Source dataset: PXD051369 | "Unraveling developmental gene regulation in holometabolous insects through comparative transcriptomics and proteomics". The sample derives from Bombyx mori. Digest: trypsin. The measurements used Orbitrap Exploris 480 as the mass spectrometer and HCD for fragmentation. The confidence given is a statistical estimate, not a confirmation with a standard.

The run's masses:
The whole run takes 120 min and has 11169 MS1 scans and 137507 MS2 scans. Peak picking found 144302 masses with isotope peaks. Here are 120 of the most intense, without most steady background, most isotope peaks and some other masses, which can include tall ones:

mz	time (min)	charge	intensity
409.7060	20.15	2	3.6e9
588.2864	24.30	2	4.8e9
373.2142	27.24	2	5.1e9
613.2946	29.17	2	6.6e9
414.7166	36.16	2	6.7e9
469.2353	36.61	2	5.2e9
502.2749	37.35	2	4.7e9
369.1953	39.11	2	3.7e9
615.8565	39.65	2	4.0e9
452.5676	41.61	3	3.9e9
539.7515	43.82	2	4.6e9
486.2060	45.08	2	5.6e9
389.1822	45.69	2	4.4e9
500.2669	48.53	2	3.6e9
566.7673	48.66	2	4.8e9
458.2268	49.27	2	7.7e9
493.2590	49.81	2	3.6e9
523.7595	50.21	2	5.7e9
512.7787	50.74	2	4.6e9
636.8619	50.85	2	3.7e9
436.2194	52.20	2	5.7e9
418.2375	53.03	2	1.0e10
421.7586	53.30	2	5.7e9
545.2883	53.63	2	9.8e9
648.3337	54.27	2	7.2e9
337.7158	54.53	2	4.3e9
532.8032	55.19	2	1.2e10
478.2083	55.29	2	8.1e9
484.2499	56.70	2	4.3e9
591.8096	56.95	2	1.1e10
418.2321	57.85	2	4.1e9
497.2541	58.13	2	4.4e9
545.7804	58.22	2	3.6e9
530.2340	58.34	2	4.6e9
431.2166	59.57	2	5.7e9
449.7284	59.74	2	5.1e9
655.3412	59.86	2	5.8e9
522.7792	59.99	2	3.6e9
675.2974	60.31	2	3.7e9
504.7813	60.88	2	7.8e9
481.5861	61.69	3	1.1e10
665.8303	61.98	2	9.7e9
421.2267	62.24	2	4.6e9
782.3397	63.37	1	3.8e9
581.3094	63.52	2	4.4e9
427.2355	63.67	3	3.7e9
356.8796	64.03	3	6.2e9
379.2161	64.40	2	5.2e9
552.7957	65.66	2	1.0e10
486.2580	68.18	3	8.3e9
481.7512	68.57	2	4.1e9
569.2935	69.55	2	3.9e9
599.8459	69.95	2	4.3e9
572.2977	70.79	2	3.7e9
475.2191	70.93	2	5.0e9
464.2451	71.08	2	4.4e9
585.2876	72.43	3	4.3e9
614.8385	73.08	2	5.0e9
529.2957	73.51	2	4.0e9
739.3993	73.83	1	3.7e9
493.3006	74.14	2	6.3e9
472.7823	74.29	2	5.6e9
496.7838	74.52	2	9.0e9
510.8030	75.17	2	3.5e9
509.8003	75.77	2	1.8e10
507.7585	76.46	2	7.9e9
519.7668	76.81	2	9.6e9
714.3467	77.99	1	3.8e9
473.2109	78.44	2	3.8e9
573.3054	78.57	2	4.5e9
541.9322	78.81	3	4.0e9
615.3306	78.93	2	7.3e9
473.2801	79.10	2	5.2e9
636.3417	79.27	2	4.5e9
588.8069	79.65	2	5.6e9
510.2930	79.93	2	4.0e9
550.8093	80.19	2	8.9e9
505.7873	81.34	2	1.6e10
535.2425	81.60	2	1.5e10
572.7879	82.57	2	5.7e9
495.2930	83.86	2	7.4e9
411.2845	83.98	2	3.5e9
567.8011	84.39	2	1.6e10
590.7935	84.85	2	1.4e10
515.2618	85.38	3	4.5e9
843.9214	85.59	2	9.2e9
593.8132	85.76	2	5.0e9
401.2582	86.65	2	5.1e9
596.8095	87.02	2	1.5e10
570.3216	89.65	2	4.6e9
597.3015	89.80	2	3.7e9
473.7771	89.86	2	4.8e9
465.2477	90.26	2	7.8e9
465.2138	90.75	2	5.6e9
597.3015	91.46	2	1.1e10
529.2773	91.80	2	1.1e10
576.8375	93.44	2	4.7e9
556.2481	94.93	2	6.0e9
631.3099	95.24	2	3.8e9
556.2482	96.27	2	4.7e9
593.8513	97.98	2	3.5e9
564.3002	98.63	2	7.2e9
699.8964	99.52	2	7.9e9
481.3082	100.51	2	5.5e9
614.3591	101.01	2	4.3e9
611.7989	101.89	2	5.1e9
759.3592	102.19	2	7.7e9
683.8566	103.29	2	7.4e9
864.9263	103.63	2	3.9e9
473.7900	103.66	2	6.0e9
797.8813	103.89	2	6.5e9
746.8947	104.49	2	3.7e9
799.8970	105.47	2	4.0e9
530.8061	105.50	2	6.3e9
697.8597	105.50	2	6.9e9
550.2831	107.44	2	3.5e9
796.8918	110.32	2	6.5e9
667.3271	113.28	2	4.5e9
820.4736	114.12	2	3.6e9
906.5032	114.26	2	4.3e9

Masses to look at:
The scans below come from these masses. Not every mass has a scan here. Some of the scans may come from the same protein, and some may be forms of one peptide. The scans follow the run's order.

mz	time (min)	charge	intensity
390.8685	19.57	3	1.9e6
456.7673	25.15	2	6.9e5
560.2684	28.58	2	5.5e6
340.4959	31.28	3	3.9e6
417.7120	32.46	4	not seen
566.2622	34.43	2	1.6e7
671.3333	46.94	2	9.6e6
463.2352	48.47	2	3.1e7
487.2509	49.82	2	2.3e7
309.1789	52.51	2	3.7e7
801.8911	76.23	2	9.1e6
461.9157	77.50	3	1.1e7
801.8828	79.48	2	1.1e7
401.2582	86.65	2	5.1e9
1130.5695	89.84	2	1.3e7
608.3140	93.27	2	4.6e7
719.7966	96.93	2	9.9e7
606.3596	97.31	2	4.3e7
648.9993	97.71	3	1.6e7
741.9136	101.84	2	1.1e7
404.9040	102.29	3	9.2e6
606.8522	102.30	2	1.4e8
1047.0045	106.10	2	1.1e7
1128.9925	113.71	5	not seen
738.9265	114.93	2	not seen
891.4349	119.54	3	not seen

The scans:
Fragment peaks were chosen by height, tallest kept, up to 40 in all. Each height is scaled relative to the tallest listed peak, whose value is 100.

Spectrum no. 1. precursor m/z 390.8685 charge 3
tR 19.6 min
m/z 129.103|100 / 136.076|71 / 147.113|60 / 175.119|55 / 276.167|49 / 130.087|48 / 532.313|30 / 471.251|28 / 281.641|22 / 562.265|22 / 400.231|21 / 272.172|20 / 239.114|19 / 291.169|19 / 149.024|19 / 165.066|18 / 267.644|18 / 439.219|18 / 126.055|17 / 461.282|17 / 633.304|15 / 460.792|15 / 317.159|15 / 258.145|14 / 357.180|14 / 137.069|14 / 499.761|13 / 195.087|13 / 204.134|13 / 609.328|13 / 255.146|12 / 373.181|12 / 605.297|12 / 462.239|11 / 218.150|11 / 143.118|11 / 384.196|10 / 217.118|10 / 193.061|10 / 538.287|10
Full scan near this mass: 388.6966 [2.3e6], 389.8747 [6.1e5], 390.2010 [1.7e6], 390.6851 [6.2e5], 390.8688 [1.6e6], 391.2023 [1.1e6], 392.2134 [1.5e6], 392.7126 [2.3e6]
Ion assignments: 147.11 -> y(1) +K | 439.22 -> y(3) +YE | 538.29 -> y(4) +V | 609.33 -> y(5) +A | 239.11 -> b(2) +TH | 281.64 -> b(5)++ +VSH | 633.30 -> b(6) +A | 317.16 -> b(6)++ | 129.10 -> y(1)-H2O | 130.09 -> y(1)-NH3 | 258.15 -> y(2)-H2O | 136.08 -> immonium Y
Proposed sequence: THVSHAVYEK
How sure: almost certain
Close rivals: none found

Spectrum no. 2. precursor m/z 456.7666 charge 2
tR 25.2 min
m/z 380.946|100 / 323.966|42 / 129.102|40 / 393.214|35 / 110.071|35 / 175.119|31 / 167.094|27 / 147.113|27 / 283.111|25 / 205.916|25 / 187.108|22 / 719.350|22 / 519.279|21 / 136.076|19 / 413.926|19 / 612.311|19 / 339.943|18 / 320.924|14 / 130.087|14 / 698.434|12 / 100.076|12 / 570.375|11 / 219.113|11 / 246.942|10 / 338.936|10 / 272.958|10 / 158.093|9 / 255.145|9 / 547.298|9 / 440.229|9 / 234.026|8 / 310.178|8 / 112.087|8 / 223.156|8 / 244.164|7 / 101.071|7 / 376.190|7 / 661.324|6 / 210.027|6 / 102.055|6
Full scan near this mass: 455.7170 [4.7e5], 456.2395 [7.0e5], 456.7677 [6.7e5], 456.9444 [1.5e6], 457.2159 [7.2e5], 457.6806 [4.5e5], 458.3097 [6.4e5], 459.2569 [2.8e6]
Ion assignments: 147.11 -> y(1) +K | 244.16 -> y(2) +P | 570.38 -> y(5) +AVR | 698.43 -> y(6) +Q | 129.10 -> y(1)-H2O | 130.09 -> y(1)-NH3 | 187.11 -> a(2) | 101.07 -> immonium Q | 112.09 -> immonium R-NH3
Proposed sequence: DVQAVRPK
How sure: more likely than not
Close rivals: none found

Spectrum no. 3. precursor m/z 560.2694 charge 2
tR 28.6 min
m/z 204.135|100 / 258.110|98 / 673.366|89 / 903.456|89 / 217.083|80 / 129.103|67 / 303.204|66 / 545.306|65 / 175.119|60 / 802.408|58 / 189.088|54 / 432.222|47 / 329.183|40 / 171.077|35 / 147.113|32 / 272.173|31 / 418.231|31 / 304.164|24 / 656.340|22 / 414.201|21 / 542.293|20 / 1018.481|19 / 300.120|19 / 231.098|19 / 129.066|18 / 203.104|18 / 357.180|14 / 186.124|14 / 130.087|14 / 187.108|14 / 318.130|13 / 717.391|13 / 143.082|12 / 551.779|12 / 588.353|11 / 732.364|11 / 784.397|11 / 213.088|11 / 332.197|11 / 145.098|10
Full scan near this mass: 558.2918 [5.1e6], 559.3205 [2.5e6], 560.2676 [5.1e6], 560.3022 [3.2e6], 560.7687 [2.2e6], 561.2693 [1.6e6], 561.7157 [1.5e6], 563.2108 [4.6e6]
Ion assignments: 175.12 -> y(1) +R | 304.16 -> y(2) +E | 432.22 -> y(3) +Q | 545.31 -> y(4) +L | 673.37 -> y(5) +Q | 802.41 -> y(6) +E | 903.46 -> y(7) +T | 1018.48 -> y(8) +D | 217.08 -> b(2) +TD | 318.13 -> b(3) +T | 656.34 -> y(5)-NH3 | 784.40 -> y(6)-H2O | 300.12 -> b(3)-H2O | 189.09 -> a(2) | 203.10 -> int TE-CO | 213.09 -> int TE-H2O | 231.10 -> int TE | 258.11 -> int EQ
Proposed sequence: TDTEQLQER
How sure: almost certain
Close rivals: none found

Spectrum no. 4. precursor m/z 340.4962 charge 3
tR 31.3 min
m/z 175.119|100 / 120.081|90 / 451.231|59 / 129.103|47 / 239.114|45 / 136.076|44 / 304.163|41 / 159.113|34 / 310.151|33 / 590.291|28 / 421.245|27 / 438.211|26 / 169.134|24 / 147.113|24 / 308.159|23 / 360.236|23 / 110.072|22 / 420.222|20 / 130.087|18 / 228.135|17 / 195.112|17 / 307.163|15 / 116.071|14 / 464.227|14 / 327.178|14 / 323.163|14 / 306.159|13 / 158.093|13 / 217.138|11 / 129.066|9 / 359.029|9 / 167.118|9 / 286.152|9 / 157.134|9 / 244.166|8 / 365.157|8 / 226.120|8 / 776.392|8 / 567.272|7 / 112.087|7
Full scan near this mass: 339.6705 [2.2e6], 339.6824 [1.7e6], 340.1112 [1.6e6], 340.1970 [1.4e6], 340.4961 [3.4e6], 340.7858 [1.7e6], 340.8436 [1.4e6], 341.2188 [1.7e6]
Ion assignments: 175.12 -> y(1) +R | 304.16 -> y(2) +E | 451.23 -> y(3) +F | 226.12 -> y(3)++ | 239.11 -> b(2) +TH | 310.15 -> b(3) +A | 438.21 -> b(4) +Q | 158.09 -> y(1)-NH3 | 286.15 -> y(2)-H2O | 110.07 -> immonium H | 112.09 -> immonium R-NH3 | 120.08 -> immonium F
Proposed sequence: THAQMFER
How sure: almost certain
Close rivals: none found

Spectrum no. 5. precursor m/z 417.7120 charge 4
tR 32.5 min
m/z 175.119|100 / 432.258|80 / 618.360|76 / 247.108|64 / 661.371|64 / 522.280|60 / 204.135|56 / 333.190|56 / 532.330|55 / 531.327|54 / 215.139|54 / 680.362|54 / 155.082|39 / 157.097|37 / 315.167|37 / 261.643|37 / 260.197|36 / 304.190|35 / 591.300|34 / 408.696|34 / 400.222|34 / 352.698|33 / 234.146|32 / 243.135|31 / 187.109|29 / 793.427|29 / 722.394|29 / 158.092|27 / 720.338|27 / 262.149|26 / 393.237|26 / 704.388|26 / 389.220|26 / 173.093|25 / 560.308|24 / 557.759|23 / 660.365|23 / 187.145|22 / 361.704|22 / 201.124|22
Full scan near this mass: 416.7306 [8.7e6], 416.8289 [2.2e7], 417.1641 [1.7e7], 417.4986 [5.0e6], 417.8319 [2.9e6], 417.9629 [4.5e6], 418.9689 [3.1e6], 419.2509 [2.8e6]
Ion assignments: 234.15 -> y(2) +SK | 793.43 -> y(7) | 157.10 -> b(2) +GV | 720.34 -> b(8)-H2O
Proposed sequence: GVQGATSHHLGQNFSK
How sure: about even
Close rivals: none found

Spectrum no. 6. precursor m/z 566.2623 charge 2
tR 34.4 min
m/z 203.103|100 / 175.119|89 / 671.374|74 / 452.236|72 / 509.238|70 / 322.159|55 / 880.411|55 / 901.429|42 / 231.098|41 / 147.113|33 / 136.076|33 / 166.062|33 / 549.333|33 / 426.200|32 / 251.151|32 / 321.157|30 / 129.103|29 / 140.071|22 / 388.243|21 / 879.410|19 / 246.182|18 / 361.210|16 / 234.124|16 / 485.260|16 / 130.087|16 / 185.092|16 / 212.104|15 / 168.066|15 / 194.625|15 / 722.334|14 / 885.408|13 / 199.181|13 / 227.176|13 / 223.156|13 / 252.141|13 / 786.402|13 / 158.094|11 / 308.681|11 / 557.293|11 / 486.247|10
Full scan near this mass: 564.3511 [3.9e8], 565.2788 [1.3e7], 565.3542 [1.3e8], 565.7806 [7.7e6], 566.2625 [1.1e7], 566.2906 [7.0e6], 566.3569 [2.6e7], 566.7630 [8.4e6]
Ion assignments: 147.11 -> y(1) +K | 246.18 -> y(2) +V | 361.21 -> y(3) +D | 671.37 -> y(6) +PNV | 786.40 -> y(7) +D | 901.43 -> y(8) +D | 231.10 -> b(2) +TE | 129.10 -> y(1)-H2O | 130.09 -> y(1)-NH3 | 557.29 -> y(5)-NH3 | 203.10 -> a(2) | 426.20 -> int DPNV
Proposed sequence: TEDDPNVDVK
How sure: almost certain
Close rivals: none found

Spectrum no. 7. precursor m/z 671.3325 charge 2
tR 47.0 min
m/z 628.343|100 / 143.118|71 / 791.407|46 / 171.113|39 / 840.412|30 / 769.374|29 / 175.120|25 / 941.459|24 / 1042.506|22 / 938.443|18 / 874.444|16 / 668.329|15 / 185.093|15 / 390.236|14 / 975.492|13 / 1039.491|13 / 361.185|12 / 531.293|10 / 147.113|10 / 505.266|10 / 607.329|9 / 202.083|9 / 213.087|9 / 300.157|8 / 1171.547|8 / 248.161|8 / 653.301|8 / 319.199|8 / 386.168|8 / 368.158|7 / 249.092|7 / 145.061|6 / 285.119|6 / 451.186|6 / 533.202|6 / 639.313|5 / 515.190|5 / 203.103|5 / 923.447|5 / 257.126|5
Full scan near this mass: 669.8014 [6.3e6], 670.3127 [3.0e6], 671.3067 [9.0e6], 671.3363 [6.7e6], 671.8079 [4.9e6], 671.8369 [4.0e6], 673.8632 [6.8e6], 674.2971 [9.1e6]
Ion assignments: 147.11 -> y(1) +K | 248.16 -> y(2) +T | 319.20 -> y(3) +A | 390.24 -> y(4) +A | 505.27 -> y(5) +D | 668.33 -> y(6) +Y | 769.37 -> y(7) +T | 840.41 -> y(8) +A | 941.46 -> y(9) +T | 1042.51 -> y(10) +T | 1171.55 -> y(11) +E | 171.11 -> b(2) +GL | 300.16 -> b(3) +E | 923.45 -> y(9)-H2O | 143.12 -> a(2) | 185.09 -> int TT-H2O | 203.10 -> int TT | 451.19 -> int ATYD
Proposed sequence: GLETTATYDAATK
How sure: almost certain
Close rivals: none found

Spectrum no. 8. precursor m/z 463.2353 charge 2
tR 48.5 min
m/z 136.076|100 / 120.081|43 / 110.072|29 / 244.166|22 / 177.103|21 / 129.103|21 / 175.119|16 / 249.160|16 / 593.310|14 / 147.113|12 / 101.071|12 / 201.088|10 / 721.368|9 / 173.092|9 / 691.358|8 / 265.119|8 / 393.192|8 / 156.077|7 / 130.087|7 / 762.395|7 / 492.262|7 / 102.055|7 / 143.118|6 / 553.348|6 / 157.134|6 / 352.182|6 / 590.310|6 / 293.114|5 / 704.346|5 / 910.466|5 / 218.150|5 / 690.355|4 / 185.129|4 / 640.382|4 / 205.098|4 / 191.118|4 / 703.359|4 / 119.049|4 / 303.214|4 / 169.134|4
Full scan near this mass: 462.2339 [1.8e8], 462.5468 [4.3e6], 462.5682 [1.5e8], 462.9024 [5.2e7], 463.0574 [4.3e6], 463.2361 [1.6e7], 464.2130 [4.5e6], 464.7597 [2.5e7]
Ion assignments: 175.12 -> y(1) +R | 393.19 -> y(3) +SM | 492.26 -> y(4) +V | 593.31 -> y(5) +T | 721.37 -> y(6) +Q | 205.10 -> b(2) +GF | 703.36 -> y(6)-H2O | 704.35 -> y(6)-NH3 | 352.18 -> y(6)-H2O++ | 177.10 -> a(2) | 101.07 -> immonium Q | 120.08 -> immonium F
Proposed sequence: GFQTVSMR
How sure: highly likely
Close rivals: none found

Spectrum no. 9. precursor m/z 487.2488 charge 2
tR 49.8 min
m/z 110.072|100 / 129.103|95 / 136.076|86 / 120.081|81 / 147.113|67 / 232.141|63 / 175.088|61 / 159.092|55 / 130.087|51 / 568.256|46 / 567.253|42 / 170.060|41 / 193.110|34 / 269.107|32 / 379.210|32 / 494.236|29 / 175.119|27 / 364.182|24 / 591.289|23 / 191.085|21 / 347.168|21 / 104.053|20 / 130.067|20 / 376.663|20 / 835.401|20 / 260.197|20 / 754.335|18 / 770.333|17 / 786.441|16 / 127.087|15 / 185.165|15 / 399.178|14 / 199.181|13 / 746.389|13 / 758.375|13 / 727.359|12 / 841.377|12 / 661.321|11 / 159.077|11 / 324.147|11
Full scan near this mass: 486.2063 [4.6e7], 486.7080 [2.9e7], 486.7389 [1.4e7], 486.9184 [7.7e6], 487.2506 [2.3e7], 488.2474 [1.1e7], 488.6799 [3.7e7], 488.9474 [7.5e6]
Ion assignments: 147.11 -> y(1) +K | 260.20 -> y(2) +L | 399.18 -> b(3) +FNH | 129.10 -> y(1)-H2O | 130.09 -> y(1)-NH3 | 567.25 -> b(4)-H2O | 110.07 -> immonium H | 120.08 -> immonium F | 159.09 -> immonium W
Proposed sequence: FNHWELK
How sure: highly likely
Close rivals: none found

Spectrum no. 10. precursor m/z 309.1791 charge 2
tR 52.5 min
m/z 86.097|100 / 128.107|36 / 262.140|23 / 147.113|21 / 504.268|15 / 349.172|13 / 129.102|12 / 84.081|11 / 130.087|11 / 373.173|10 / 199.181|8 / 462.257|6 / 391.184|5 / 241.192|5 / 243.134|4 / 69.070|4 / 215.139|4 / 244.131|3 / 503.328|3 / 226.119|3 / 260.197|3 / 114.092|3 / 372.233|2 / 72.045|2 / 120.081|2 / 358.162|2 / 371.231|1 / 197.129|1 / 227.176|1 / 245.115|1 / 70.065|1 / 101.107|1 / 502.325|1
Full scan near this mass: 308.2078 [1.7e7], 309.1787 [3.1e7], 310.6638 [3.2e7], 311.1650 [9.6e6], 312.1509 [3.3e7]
Ion assignments: -
Proposed sequence: not identified

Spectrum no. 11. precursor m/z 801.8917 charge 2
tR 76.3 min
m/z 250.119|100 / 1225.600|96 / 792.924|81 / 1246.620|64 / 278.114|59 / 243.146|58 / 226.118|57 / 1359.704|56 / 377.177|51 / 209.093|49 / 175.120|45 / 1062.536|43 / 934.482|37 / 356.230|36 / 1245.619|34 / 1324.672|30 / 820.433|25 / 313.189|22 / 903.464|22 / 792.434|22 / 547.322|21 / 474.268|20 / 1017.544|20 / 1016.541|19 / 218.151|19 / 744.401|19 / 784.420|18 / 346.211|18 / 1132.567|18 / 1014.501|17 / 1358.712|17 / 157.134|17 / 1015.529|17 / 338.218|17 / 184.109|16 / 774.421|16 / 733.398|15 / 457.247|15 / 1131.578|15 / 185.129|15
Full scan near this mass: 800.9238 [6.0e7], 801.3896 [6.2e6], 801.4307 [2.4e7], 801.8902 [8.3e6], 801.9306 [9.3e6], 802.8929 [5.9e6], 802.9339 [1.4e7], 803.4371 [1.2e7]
Ion assignments: 175.12 -> y(1) +R | 547.32 -> y(5) | 733.40 -> y(6) +W | 820.43 -> y(7) +S | 934.48 -> y(8) +N | 1062.54 -> y(9) +Q | 1225.60 -> y(10) +Y | 1324.67 -> y(11) +V | 278.11 -> b(2) +NY | 250.12 -> a(2)
Proposed sequence: NYVYQNSWGITTR isolated at M+1
How sure: almost certain
Close rivals: none found

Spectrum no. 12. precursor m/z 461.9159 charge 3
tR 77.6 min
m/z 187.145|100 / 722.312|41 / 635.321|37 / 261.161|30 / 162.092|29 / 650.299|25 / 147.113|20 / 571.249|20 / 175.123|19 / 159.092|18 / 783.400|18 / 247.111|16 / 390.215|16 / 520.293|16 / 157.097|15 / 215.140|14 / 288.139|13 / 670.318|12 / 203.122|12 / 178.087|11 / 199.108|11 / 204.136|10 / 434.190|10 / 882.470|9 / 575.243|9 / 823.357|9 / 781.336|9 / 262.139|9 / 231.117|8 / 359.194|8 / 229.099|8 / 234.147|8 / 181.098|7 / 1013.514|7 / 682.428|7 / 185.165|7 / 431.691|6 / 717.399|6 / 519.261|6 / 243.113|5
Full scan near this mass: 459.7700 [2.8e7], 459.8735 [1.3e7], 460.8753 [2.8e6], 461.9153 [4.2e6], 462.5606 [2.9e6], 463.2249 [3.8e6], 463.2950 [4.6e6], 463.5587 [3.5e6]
Ion assignments: 147.11 -> y(1) +K | 262.14 -> y(2) +D | 434.19 -> y(4) +GD | 571.25 -> y(5) +H | 670.32 -> y(6) +V | 783.40 -> y(7) +L | 882.47 -> y(8) +V | 1013.51 -> y(9) +M | 215.14 -> b(2) +TI | 187.15 -> a(2) | 288.14 -> int GVM
Proposed sequence: TIGVMVLVHGDDK
How sure: almost certain
Close rivals: none found

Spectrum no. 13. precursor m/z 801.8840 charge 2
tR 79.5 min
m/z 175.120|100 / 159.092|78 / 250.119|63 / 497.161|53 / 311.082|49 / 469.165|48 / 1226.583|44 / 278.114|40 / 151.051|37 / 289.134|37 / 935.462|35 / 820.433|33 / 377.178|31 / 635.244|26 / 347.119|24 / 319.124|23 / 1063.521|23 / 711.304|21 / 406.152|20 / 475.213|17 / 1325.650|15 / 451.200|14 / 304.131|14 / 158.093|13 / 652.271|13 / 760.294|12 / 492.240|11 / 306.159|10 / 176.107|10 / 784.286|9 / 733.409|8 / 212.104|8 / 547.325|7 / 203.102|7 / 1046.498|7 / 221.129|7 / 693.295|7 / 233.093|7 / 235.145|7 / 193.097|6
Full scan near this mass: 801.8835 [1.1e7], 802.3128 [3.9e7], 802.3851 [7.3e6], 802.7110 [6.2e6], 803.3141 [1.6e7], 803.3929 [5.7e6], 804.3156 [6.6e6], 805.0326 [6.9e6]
Ion assignments: 175.12 -> y(1) +R | 547.33 -> y(5) | 820.43 -> y(7) +SW | 935.46 -> y(8) +N[Deamidated] | 1063.52 -> y(9) +Q | 1226.58 -> y(10) +Y | 1325.65 -> y(11) +V | 278.11 -> b(2) +NY | 158.09 -> y(1)-NH3 | 1046.50 -> y(9)-NH3 | 250.12 -> a(2) | 203.10 -> int TT | 159.09 -> immonium W
Proposed sequence: NYVYQN[Deamidated]SWGITTR
How sure: almost certain
Close rivals: none found

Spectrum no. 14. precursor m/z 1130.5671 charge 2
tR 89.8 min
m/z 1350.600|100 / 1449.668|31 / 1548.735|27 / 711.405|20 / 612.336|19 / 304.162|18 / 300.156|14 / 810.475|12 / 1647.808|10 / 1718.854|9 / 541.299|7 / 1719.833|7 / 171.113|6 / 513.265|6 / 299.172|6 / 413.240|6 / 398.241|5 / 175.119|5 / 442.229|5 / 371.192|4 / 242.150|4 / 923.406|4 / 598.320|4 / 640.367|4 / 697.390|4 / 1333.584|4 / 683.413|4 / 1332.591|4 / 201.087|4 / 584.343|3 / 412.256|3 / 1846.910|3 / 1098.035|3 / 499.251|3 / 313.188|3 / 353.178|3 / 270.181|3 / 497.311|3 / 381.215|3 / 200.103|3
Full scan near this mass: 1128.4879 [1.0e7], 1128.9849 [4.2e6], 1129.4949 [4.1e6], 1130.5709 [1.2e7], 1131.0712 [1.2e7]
Ion assignments: 175.12 -> y(1) +R | 304.16 -> y(2) +E | 923.41 -> y(9) | 1350.60 -> y(13) | 1449.67 -> y(14) +V | 1548.74 -> y(15) +V | 1647.81 -> y(16) +V | 1718.85 -> y(17) +A | 1846.91 -> y(18) +Q | 171.11 -> b(2) +VA | 300.16 -> b(3) +E | 413.24 -> b(4) +I | 541.30 -> b(5) +Q | 612.34 -> b(6) +A | 711.41 -> b(7) +V | 810.48 -> b(8) +V | 1332.59 -> y(13)-H2O | 1333.58 -> y(13)-NH3 | 584.34 -> a(6) | 683.41 -> a(7) | 200.10 -> int QA | 201.09 -> int AE | 242.15 -> int IQ | 270.18 -> int AVV | 299.17 -> int QAV | 313.19 -> int IQA | 371.19 -> int EIQ | 398.24 -> int QAVV | 412.26 -> int IQAV | 442.23 -> int AEIQ
Proposed sequence: VAEIQAVVVPC[Carbamidomethyl]GITASSSADER isolated at M+1
How sure: almost certain
Close rivals: none found

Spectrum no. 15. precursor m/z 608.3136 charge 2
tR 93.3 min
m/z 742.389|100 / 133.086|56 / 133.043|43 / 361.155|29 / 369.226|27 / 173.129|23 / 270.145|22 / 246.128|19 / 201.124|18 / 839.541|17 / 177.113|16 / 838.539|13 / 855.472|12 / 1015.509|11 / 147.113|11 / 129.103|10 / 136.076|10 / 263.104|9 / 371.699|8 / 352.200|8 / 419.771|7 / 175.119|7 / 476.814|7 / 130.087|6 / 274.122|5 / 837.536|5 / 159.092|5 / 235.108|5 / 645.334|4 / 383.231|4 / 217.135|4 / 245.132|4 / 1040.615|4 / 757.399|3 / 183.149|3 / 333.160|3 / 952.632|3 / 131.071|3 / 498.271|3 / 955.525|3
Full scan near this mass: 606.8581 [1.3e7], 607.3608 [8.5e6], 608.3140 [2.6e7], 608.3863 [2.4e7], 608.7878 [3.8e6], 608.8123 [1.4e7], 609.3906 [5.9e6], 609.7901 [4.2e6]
Ion assignments: 175.12 -> y(1) +R | 369.23 -> y(3) +PP | 498.27 -> y(4) +E | 645.33 -> y(5) +F | 742.39 -> y(6) +P | 371.70 -> y(6)++ | 855.47 -> y(7) +I | 1015.51 -> y(8) +C[Carbamidomethyl] | 201.12 -> b(2) +SL | 361.16 -> b(3) +C[Carbamidomethyl] | 352.20 -> y(3)-NH3 | 173.13 -> a(2) | 333.16 -> a(3) | 246.13 -> int LC[Carbamidomethyl]-CO | 274.12 -> int LC[Carbamidomethyl] | 133.04 -> immonium C(cam)
Proposed sequence: SLC[Carbamidomethyl]IPFEPPR
How sure: almost certain
Close rivals: none found

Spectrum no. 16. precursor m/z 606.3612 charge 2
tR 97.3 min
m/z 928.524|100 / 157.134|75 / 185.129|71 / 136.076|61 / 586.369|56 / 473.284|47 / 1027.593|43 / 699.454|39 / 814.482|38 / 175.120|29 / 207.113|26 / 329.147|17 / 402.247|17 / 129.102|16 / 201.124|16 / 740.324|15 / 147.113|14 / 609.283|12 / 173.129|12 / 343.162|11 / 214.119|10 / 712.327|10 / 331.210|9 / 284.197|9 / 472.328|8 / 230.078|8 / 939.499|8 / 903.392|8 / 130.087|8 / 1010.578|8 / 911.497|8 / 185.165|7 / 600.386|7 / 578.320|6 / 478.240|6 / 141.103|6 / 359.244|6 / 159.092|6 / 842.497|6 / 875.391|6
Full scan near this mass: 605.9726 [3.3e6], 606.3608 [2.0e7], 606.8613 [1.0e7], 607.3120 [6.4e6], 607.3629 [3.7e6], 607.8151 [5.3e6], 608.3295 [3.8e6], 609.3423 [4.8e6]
Ion assignments: 175.12 -> y(1) +R | 331.21 -> y(3) +GV | 402.25 -> y(4) +A | 473.28 -> y(5) +A | 586.37 -> y(6) +L | 699.45 -> y(7) +L | 814.48 -> y(8) +D | 928.52 -> y(9) +N | 1027.59 -> y(10) +V | 185.13 -> b(2) +AL | 284.20 -> b(3) +V | 911.50 -> y(9)-NH3 | 157.13 -> a(2) | 214.12 -> int VN | 230.08 -> int ND | 329.15 -> int VND | 343.16 -> int NDL
Proposed sequence: ALVNDLLAAGVR
How sure: almost certain
Close rivals: none found

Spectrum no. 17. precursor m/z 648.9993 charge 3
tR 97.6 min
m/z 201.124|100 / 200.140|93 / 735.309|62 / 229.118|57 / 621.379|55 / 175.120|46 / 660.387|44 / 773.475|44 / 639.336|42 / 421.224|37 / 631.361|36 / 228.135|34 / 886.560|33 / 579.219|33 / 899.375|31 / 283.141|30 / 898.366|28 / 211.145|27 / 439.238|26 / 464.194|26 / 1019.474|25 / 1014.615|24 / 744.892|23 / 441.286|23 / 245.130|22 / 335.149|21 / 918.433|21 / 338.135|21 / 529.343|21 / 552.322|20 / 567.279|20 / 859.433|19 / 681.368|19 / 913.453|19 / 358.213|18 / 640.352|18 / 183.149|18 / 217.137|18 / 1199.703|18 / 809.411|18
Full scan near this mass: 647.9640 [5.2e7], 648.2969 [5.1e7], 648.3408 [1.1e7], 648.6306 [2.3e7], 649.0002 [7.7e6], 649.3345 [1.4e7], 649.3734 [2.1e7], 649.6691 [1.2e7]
Ion assignments: 175.12 -> y(1) +R | 918.43 -> y(7) | 1019.47 -> y(8) +T | 744.89 -> y(12)++ | 809.41 -> y(13)++ +E | 229.12 -> b(2) +DI | 201.12 -> a(2)
Proposed sequence: DIVELLDKTHAQMFER
How sure: highly likely
Close rivals: none found

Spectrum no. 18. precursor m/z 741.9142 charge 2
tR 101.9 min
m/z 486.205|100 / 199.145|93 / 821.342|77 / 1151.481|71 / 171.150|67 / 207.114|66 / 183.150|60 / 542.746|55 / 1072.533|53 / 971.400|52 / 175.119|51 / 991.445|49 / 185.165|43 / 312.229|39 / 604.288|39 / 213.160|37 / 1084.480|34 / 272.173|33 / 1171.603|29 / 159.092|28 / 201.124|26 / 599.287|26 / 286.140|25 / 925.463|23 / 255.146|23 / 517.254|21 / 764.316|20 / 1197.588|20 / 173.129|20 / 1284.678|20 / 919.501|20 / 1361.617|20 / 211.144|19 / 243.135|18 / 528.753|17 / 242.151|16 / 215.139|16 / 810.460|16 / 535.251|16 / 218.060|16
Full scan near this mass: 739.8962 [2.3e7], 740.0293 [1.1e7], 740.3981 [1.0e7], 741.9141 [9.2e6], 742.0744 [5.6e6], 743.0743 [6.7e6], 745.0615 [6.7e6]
Ion assignments: 925.46 -> y(8) | 1072.53 -> y(9) +F | 1171.60 -> y(10) +V | 1284.68 -> y(11) +I | 199.15 -> b(2) +VV | 312.23 -> b(3) +I | 171.15 -> a(2)
Proposed sequence: VVIVFDSVNYLSK
How sure: highly likely
Close rivals: none found
Likely co-fragmented peptide: HFHFSAEDLLSC[Carbamidomethyl]C[Carbamidomethyl]PIC[Carbamidomethyl]GLGC[Carbamidomethyl]SGGMPR (4+), giving 175.12 -> y(1) | 272.17 -> y(2) | 517.25 -> y(5) | 604.29 -> y(6) | 764.32 -> y(7) | 821.34 -> y(8) | 971.40 -> b(8) | 991.45 -> y(10) | 1084.48 -> b(9) | 1151.48 -> y(11) | 1361.62 -> y(13)

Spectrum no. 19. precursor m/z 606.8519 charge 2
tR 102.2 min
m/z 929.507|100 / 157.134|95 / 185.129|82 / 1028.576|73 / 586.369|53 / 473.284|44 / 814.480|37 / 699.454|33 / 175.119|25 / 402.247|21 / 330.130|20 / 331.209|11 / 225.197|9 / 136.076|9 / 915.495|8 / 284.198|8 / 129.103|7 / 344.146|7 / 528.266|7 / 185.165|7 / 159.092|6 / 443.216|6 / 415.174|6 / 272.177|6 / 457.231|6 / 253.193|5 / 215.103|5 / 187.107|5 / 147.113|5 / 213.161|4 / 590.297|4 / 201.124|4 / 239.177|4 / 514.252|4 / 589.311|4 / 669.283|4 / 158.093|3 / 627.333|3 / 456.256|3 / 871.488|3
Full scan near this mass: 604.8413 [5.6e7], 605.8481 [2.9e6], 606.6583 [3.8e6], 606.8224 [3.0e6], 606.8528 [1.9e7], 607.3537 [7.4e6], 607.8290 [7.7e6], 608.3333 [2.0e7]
Ion assignments: 175.12 -> y(1) +R | 331.21 -> y(3) +GV | 402.25 -> y(4) +A | 473.28 -> y(5) +A | 586.37 -> y(6) +L | 699.45 -> y(7) +L | 814.48 -> y(8) +D | 929.51 -> y(9) +D | 1028.58 -> y(10) +V | 185.13 -> b(2) +AL | 284.20 -> b(3) +V | 514.25 -> b(5) +DD | 627.33 -> b(6) +L | 158.09 -> y(1)-NH3 | 456.26 -> y(5)-NH3 | 157.13 -> a(2) | 185.17 -> int LV-CO | 187.11 -> int VD-CO | 213.16 -> int LV | 215.10 -> int VD | 330.13 -> int VDD | 344.15 -> int DDL | 443.22 -> int LVDD | 457.23 -> int DDLL
Proposed sequence: ALVDDLLAAGVR
How sure: almost certain
Close rivals: none found

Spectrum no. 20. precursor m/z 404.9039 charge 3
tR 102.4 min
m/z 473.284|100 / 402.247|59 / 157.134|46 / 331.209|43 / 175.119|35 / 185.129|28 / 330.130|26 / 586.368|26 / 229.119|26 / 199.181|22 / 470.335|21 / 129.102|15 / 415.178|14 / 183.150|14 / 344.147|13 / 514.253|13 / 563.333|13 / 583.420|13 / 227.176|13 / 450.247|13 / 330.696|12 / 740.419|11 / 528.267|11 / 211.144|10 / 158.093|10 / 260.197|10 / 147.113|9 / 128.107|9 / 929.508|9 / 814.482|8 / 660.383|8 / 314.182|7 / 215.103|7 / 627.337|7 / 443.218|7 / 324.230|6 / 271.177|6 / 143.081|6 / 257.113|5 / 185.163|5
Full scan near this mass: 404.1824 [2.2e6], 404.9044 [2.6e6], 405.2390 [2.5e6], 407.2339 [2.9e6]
Same neutral mass as scan 19, in a different charge state and at about the same time. Recurring here: that scan's b(6), y(1), y(3), y(4), y(5), y(6), y(8) and y(9).
Ion assignments: 175.12 -> y(1) +R | 331.21 -> y(3) +GV | 402.25 -> y(4) +A | 473.28 -> y(5) +A | 586.37 -> y(6) +L | 814.48 -> y(8) +DL | 929.51 -> y(9) +D | 185.13 -> b(2) +AL | 514.25 -> b(5) +VDD | 627.34 -> b(6) +L | 740.42 -> b(7) +L | 158.09 -> y(1)-NH3 | 314.18 -> y(3)-NH3 | 157.13 -> a(2) | 143.08 -> int AA | 199.18 -> int LL-CO | 215.10 -> int VD | 227.18 -> int LL | 229.12 -> int DL | 330.13 -> int VDD | 344.15 -> int DDL | 443.22 -> int LVDD
Proposed sequence: ALVDDLLAAGVR
How sure: almost certain
Close rivals: none found

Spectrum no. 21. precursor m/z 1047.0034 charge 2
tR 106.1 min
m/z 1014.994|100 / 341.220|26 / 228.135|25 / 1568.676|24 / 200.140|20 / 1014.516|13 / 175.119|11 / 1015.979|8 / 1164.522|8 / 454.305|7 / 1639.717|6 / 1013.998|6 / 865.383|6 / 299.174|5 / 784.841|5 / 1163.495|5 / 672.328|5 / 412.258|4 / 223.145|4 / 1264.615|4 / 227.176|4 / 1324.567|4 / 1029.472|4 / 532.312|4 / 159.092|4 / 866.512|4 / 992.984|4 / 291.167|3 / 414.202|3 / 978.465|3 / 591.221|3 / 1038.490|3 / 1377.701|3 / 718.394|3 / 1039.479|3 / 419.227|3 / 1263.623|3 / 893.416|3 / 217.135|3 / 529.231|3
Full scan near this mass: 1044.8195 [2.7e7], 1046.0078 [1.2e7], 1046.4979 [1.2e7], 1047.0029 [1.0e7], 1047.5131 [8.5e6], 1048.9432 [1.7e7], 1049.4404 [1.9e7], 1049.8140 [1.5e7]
Ion assignments: 865.38 -> y(7) | 978.47 -> y(8) +I | 1164.52 -> y(10) +GE | 1324.57 -> y(11) +C[Carbamidomethyl] | 1568.68 -> y(13) +PF | 784.84 -> y(13)++ | 1639.72 -> y(14) +A | 228.14 -> b(2) +NI | 341.22 -> b(3) +L | 454.31 -> b(4) +L | 200.14 -> a(2) | 1038.49 -> precursor-NH3++
Proposed sequence: NILLAPFC[Carbamidomethyl]GEISC[Carbamidomethyl]EDNIK
How sure: highly likely
Close rivals: none found

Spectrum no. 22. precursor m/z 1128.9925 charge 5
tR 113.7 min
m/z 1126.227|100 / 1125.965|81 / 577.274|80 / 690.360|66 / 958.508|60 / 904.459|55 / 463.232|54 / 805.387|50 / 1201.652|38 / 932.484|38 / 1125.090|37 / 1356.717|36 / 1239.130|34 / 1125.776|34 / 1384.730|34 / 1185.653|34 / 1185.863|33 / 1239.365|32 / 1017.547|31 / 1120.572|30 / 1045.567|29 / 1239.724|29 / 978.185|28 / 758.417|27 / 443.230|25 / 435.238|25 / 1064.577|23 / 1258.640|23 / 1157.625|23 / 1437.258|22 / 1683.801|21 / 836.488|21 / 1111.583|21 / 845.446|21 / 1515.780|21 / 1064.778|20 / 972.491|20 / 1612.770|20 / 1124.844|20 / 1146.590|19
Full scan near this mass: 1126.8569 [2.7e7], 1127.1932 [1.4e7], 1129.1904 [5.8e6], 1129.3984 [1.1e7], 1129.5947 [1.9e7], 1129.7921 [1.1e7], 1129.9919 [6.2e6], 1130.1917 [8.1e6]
Ion assignments: -
Proposed sequence: no reliable match

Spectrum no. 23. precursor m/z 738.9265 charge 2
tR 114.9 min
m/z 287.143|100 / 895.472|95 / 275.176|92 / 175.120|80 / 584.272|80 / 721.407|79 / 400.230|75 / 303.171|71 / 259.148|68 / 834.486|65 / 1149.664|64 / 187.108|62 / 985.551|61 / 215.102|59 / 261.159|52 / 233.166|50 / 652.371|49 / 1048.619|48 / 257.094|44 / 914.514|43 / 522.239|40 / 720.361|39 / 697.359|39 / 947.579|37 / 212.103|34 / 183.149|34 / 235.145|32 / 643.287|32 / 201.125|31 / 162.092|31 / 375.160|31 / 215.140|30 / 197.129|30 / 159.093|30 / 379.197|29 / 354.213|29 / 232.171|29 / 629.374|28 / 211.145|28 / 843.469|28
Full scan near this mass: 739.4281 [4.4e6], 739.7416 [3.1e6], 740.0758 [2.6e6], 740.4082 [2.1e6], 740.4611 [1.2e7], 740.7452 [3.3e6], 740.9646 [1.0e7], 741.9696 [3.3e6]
Ion assignments: 175.12 -> y(1) +R | 721.41 -> y(6) | 834.49 -> y(7) +L | 947.58 -> y(8) +L | 1048.62 -> y(9) +T | 1149.66 -> y(10) +T | 215.10 -> b(2) +DV | 187.11 -> a(2)
Proposed sequence: DVLTTLLNFVVSR
How sure: almost certain
Close rivals: none found

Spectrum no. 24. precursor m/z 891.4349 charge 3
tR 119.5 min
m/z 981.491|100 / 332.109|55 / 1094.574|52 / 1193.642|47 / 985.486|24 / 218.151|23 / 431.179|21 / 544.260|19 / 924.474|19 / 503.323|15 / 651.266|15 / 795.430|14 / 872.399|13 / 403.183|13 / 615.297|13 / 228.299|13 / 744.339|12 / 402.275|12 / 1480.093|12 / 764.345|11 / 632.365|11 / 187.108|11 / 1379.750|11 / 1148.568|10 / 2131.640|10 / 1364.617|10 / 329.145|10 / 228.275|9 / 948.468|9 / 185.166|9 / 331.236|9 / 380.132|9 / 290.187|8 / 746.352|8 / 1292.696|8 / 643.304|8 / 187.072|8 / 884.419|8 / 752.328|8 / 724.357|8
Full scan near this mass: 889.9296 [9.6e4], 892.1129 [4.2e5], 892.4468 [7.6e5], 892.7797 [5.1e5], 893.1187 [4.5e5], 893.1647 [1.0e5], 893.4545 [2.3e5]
Ion assignments: -
Proposed sequence: unassigned
Seems to contain ions of: TDDVLAEQLYM[Oxidation]SVVIGEYETAIAK (3+), giving 218.15 -> y(2) | 331.24 -> y(3) | 332.11 -> b(3) | 431.18 -> b(4) | 503.32 -> y(5) | 544.26 -> b(5) | 615.30 -> b(6) | 632.37 -> y(6) | 744.34 -> b(7) | 872.40 -> b(8) | 924.47 -> y(8) | 981.49 -> y(9) | 985.49 -> b(9) | 1094.57 -> y(10) | 1193.64 -> y(11) | 1379.75 -> y(13)

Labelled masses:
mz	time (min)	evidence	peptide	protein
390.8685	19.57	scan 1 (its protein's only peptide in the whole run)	THVSHAVYEK	Mitochondrial import inner membrane translocase subunit Tim21 (A0A8R2QWJ5) (rests on one peptide)
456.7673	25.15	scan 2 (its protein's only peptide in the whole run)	DVQAVRPK (uncertain)	Mitochondrial ribosomal protein L1 (A0A8R2LVQ7), if the peptide is right (rests on one peptide)
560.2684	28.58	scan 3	TDTEQLQER	Acyl-coenzyme A oxidase (A0A8R2APJ3)
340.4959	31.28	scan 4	THAQMFER	Bifunctional glutamate/proline--tRNA ligase (A0A8R2HP68)
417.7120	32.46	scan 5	GVQGATSHHLGQNFSK (uncertain)	Bifunctional glutamate/proline--tRNA ligase (A0A8R2HP68), if the peptide is right
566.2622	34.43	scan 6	TEDDPNVDVK	Bifunctional glutamate/proline--tRNA ligase (A0A8R2HP68)
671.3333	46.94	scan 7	GLETTATYDAATK	Acyl-coenzyme A oxidase (A0A8R2APJ3)
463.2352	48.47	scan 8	GFQTVSMR	Acyl-coenzyme A oxidase (A0A8R2APJ3)
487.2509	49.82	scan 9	FNHWELK	Bifunctional glutamate/proline--tRNA ligase (A0A8R2HP68)
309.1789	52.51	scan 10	unknown	-
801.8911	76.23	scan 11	NYVYQNSWGITTR isolated at M+1	Bifunctional glutamate/proline--tRNA ligase (A0A8R2HP68)
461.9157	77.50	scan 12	TIGVMVLVHGDDK	Bifunctional glutamate/proline--tRNA ligase (A0A8R2HP68)
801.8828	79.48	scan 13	NYVYQN[Deamidated]SWGITTR	Bifunctional glutamate/proline--tRNA ligase (A0A8R2HP68)
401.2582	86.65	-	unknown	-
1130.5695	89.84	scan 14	VAEIQAVVVPC[Carbamidomethyl]GITASSSADER isolated at M+1	Bifunctional glutamate/proline--tRNA ligase (A0A8R2HP68)
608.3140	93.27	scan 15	SLC[Carbamidomethyl]IPFEPPR	Bifunctional glutamate/proline--tRNA ligase (A0A8R2HP68)
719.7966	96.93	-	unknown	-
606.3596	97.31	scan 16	ALVNDLLAAGVR	Bifunctional glutamate/proline--tRNA ligase (A0A8R2HP68)
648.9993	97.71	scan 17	DIVELLDKTHAQMFER	Bifunctional glutamate/proline--tRNA ligase (A0A8R2HP68)
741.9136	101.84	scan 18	VVIVFDSVNYLSK	Acyl-coenzyme A oxidase (A0A8R2APJ3)
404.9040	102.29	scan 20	ALVDDLLAAGVR	Bifunctional glutamate/proline--tRNA ligase (A0A8R2HP68) (or a close relative)
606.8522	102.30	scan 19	ALVDDLLAAGVR	Bifunctional glutamate/proline--tRNA ligase (A0A8R2HP68) (or a close relative)
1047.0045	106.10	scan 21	NILLAPFC[Carbamidomethyl]GEISC[Carbamidomethyl]EDNIK	Bifunctional glutamate/proline--tRNA ligase (A0A8R2HP68)
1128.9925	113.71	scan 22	unknown	-
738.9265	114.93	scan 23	DVLTTLLNFVVSR	Acyl-coenzyme A oxidase (A0A8R2APJ3)
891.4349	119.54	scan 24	unknown	-

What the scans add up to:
- Scans 3, 7, 8, 18 and 23: 5 peptides of Acyl-coenzyme A oxidase (A0A8R2APJ3). These scans cover residues 95-107, 161-173, 295-307, 488-495 and 588-596 of its 667 residues.
- Scans 4, 6, 9, 11, 12, 13, 14, 15, 16, 17, 19, 20 and 21: 11 peptides of Bifunctional glutamate/proline--tRNA ligase (A0A8R2HP68). These scans cover residues 1290-1315, 1323-1344, 1353-1364, 1379-1385, 1424-1439, 1465-1482, 1488-1497 and 1505-1514 of its 1541 residues. 1 of the peptides could also come from a close relative. Scan 5 may belong here too.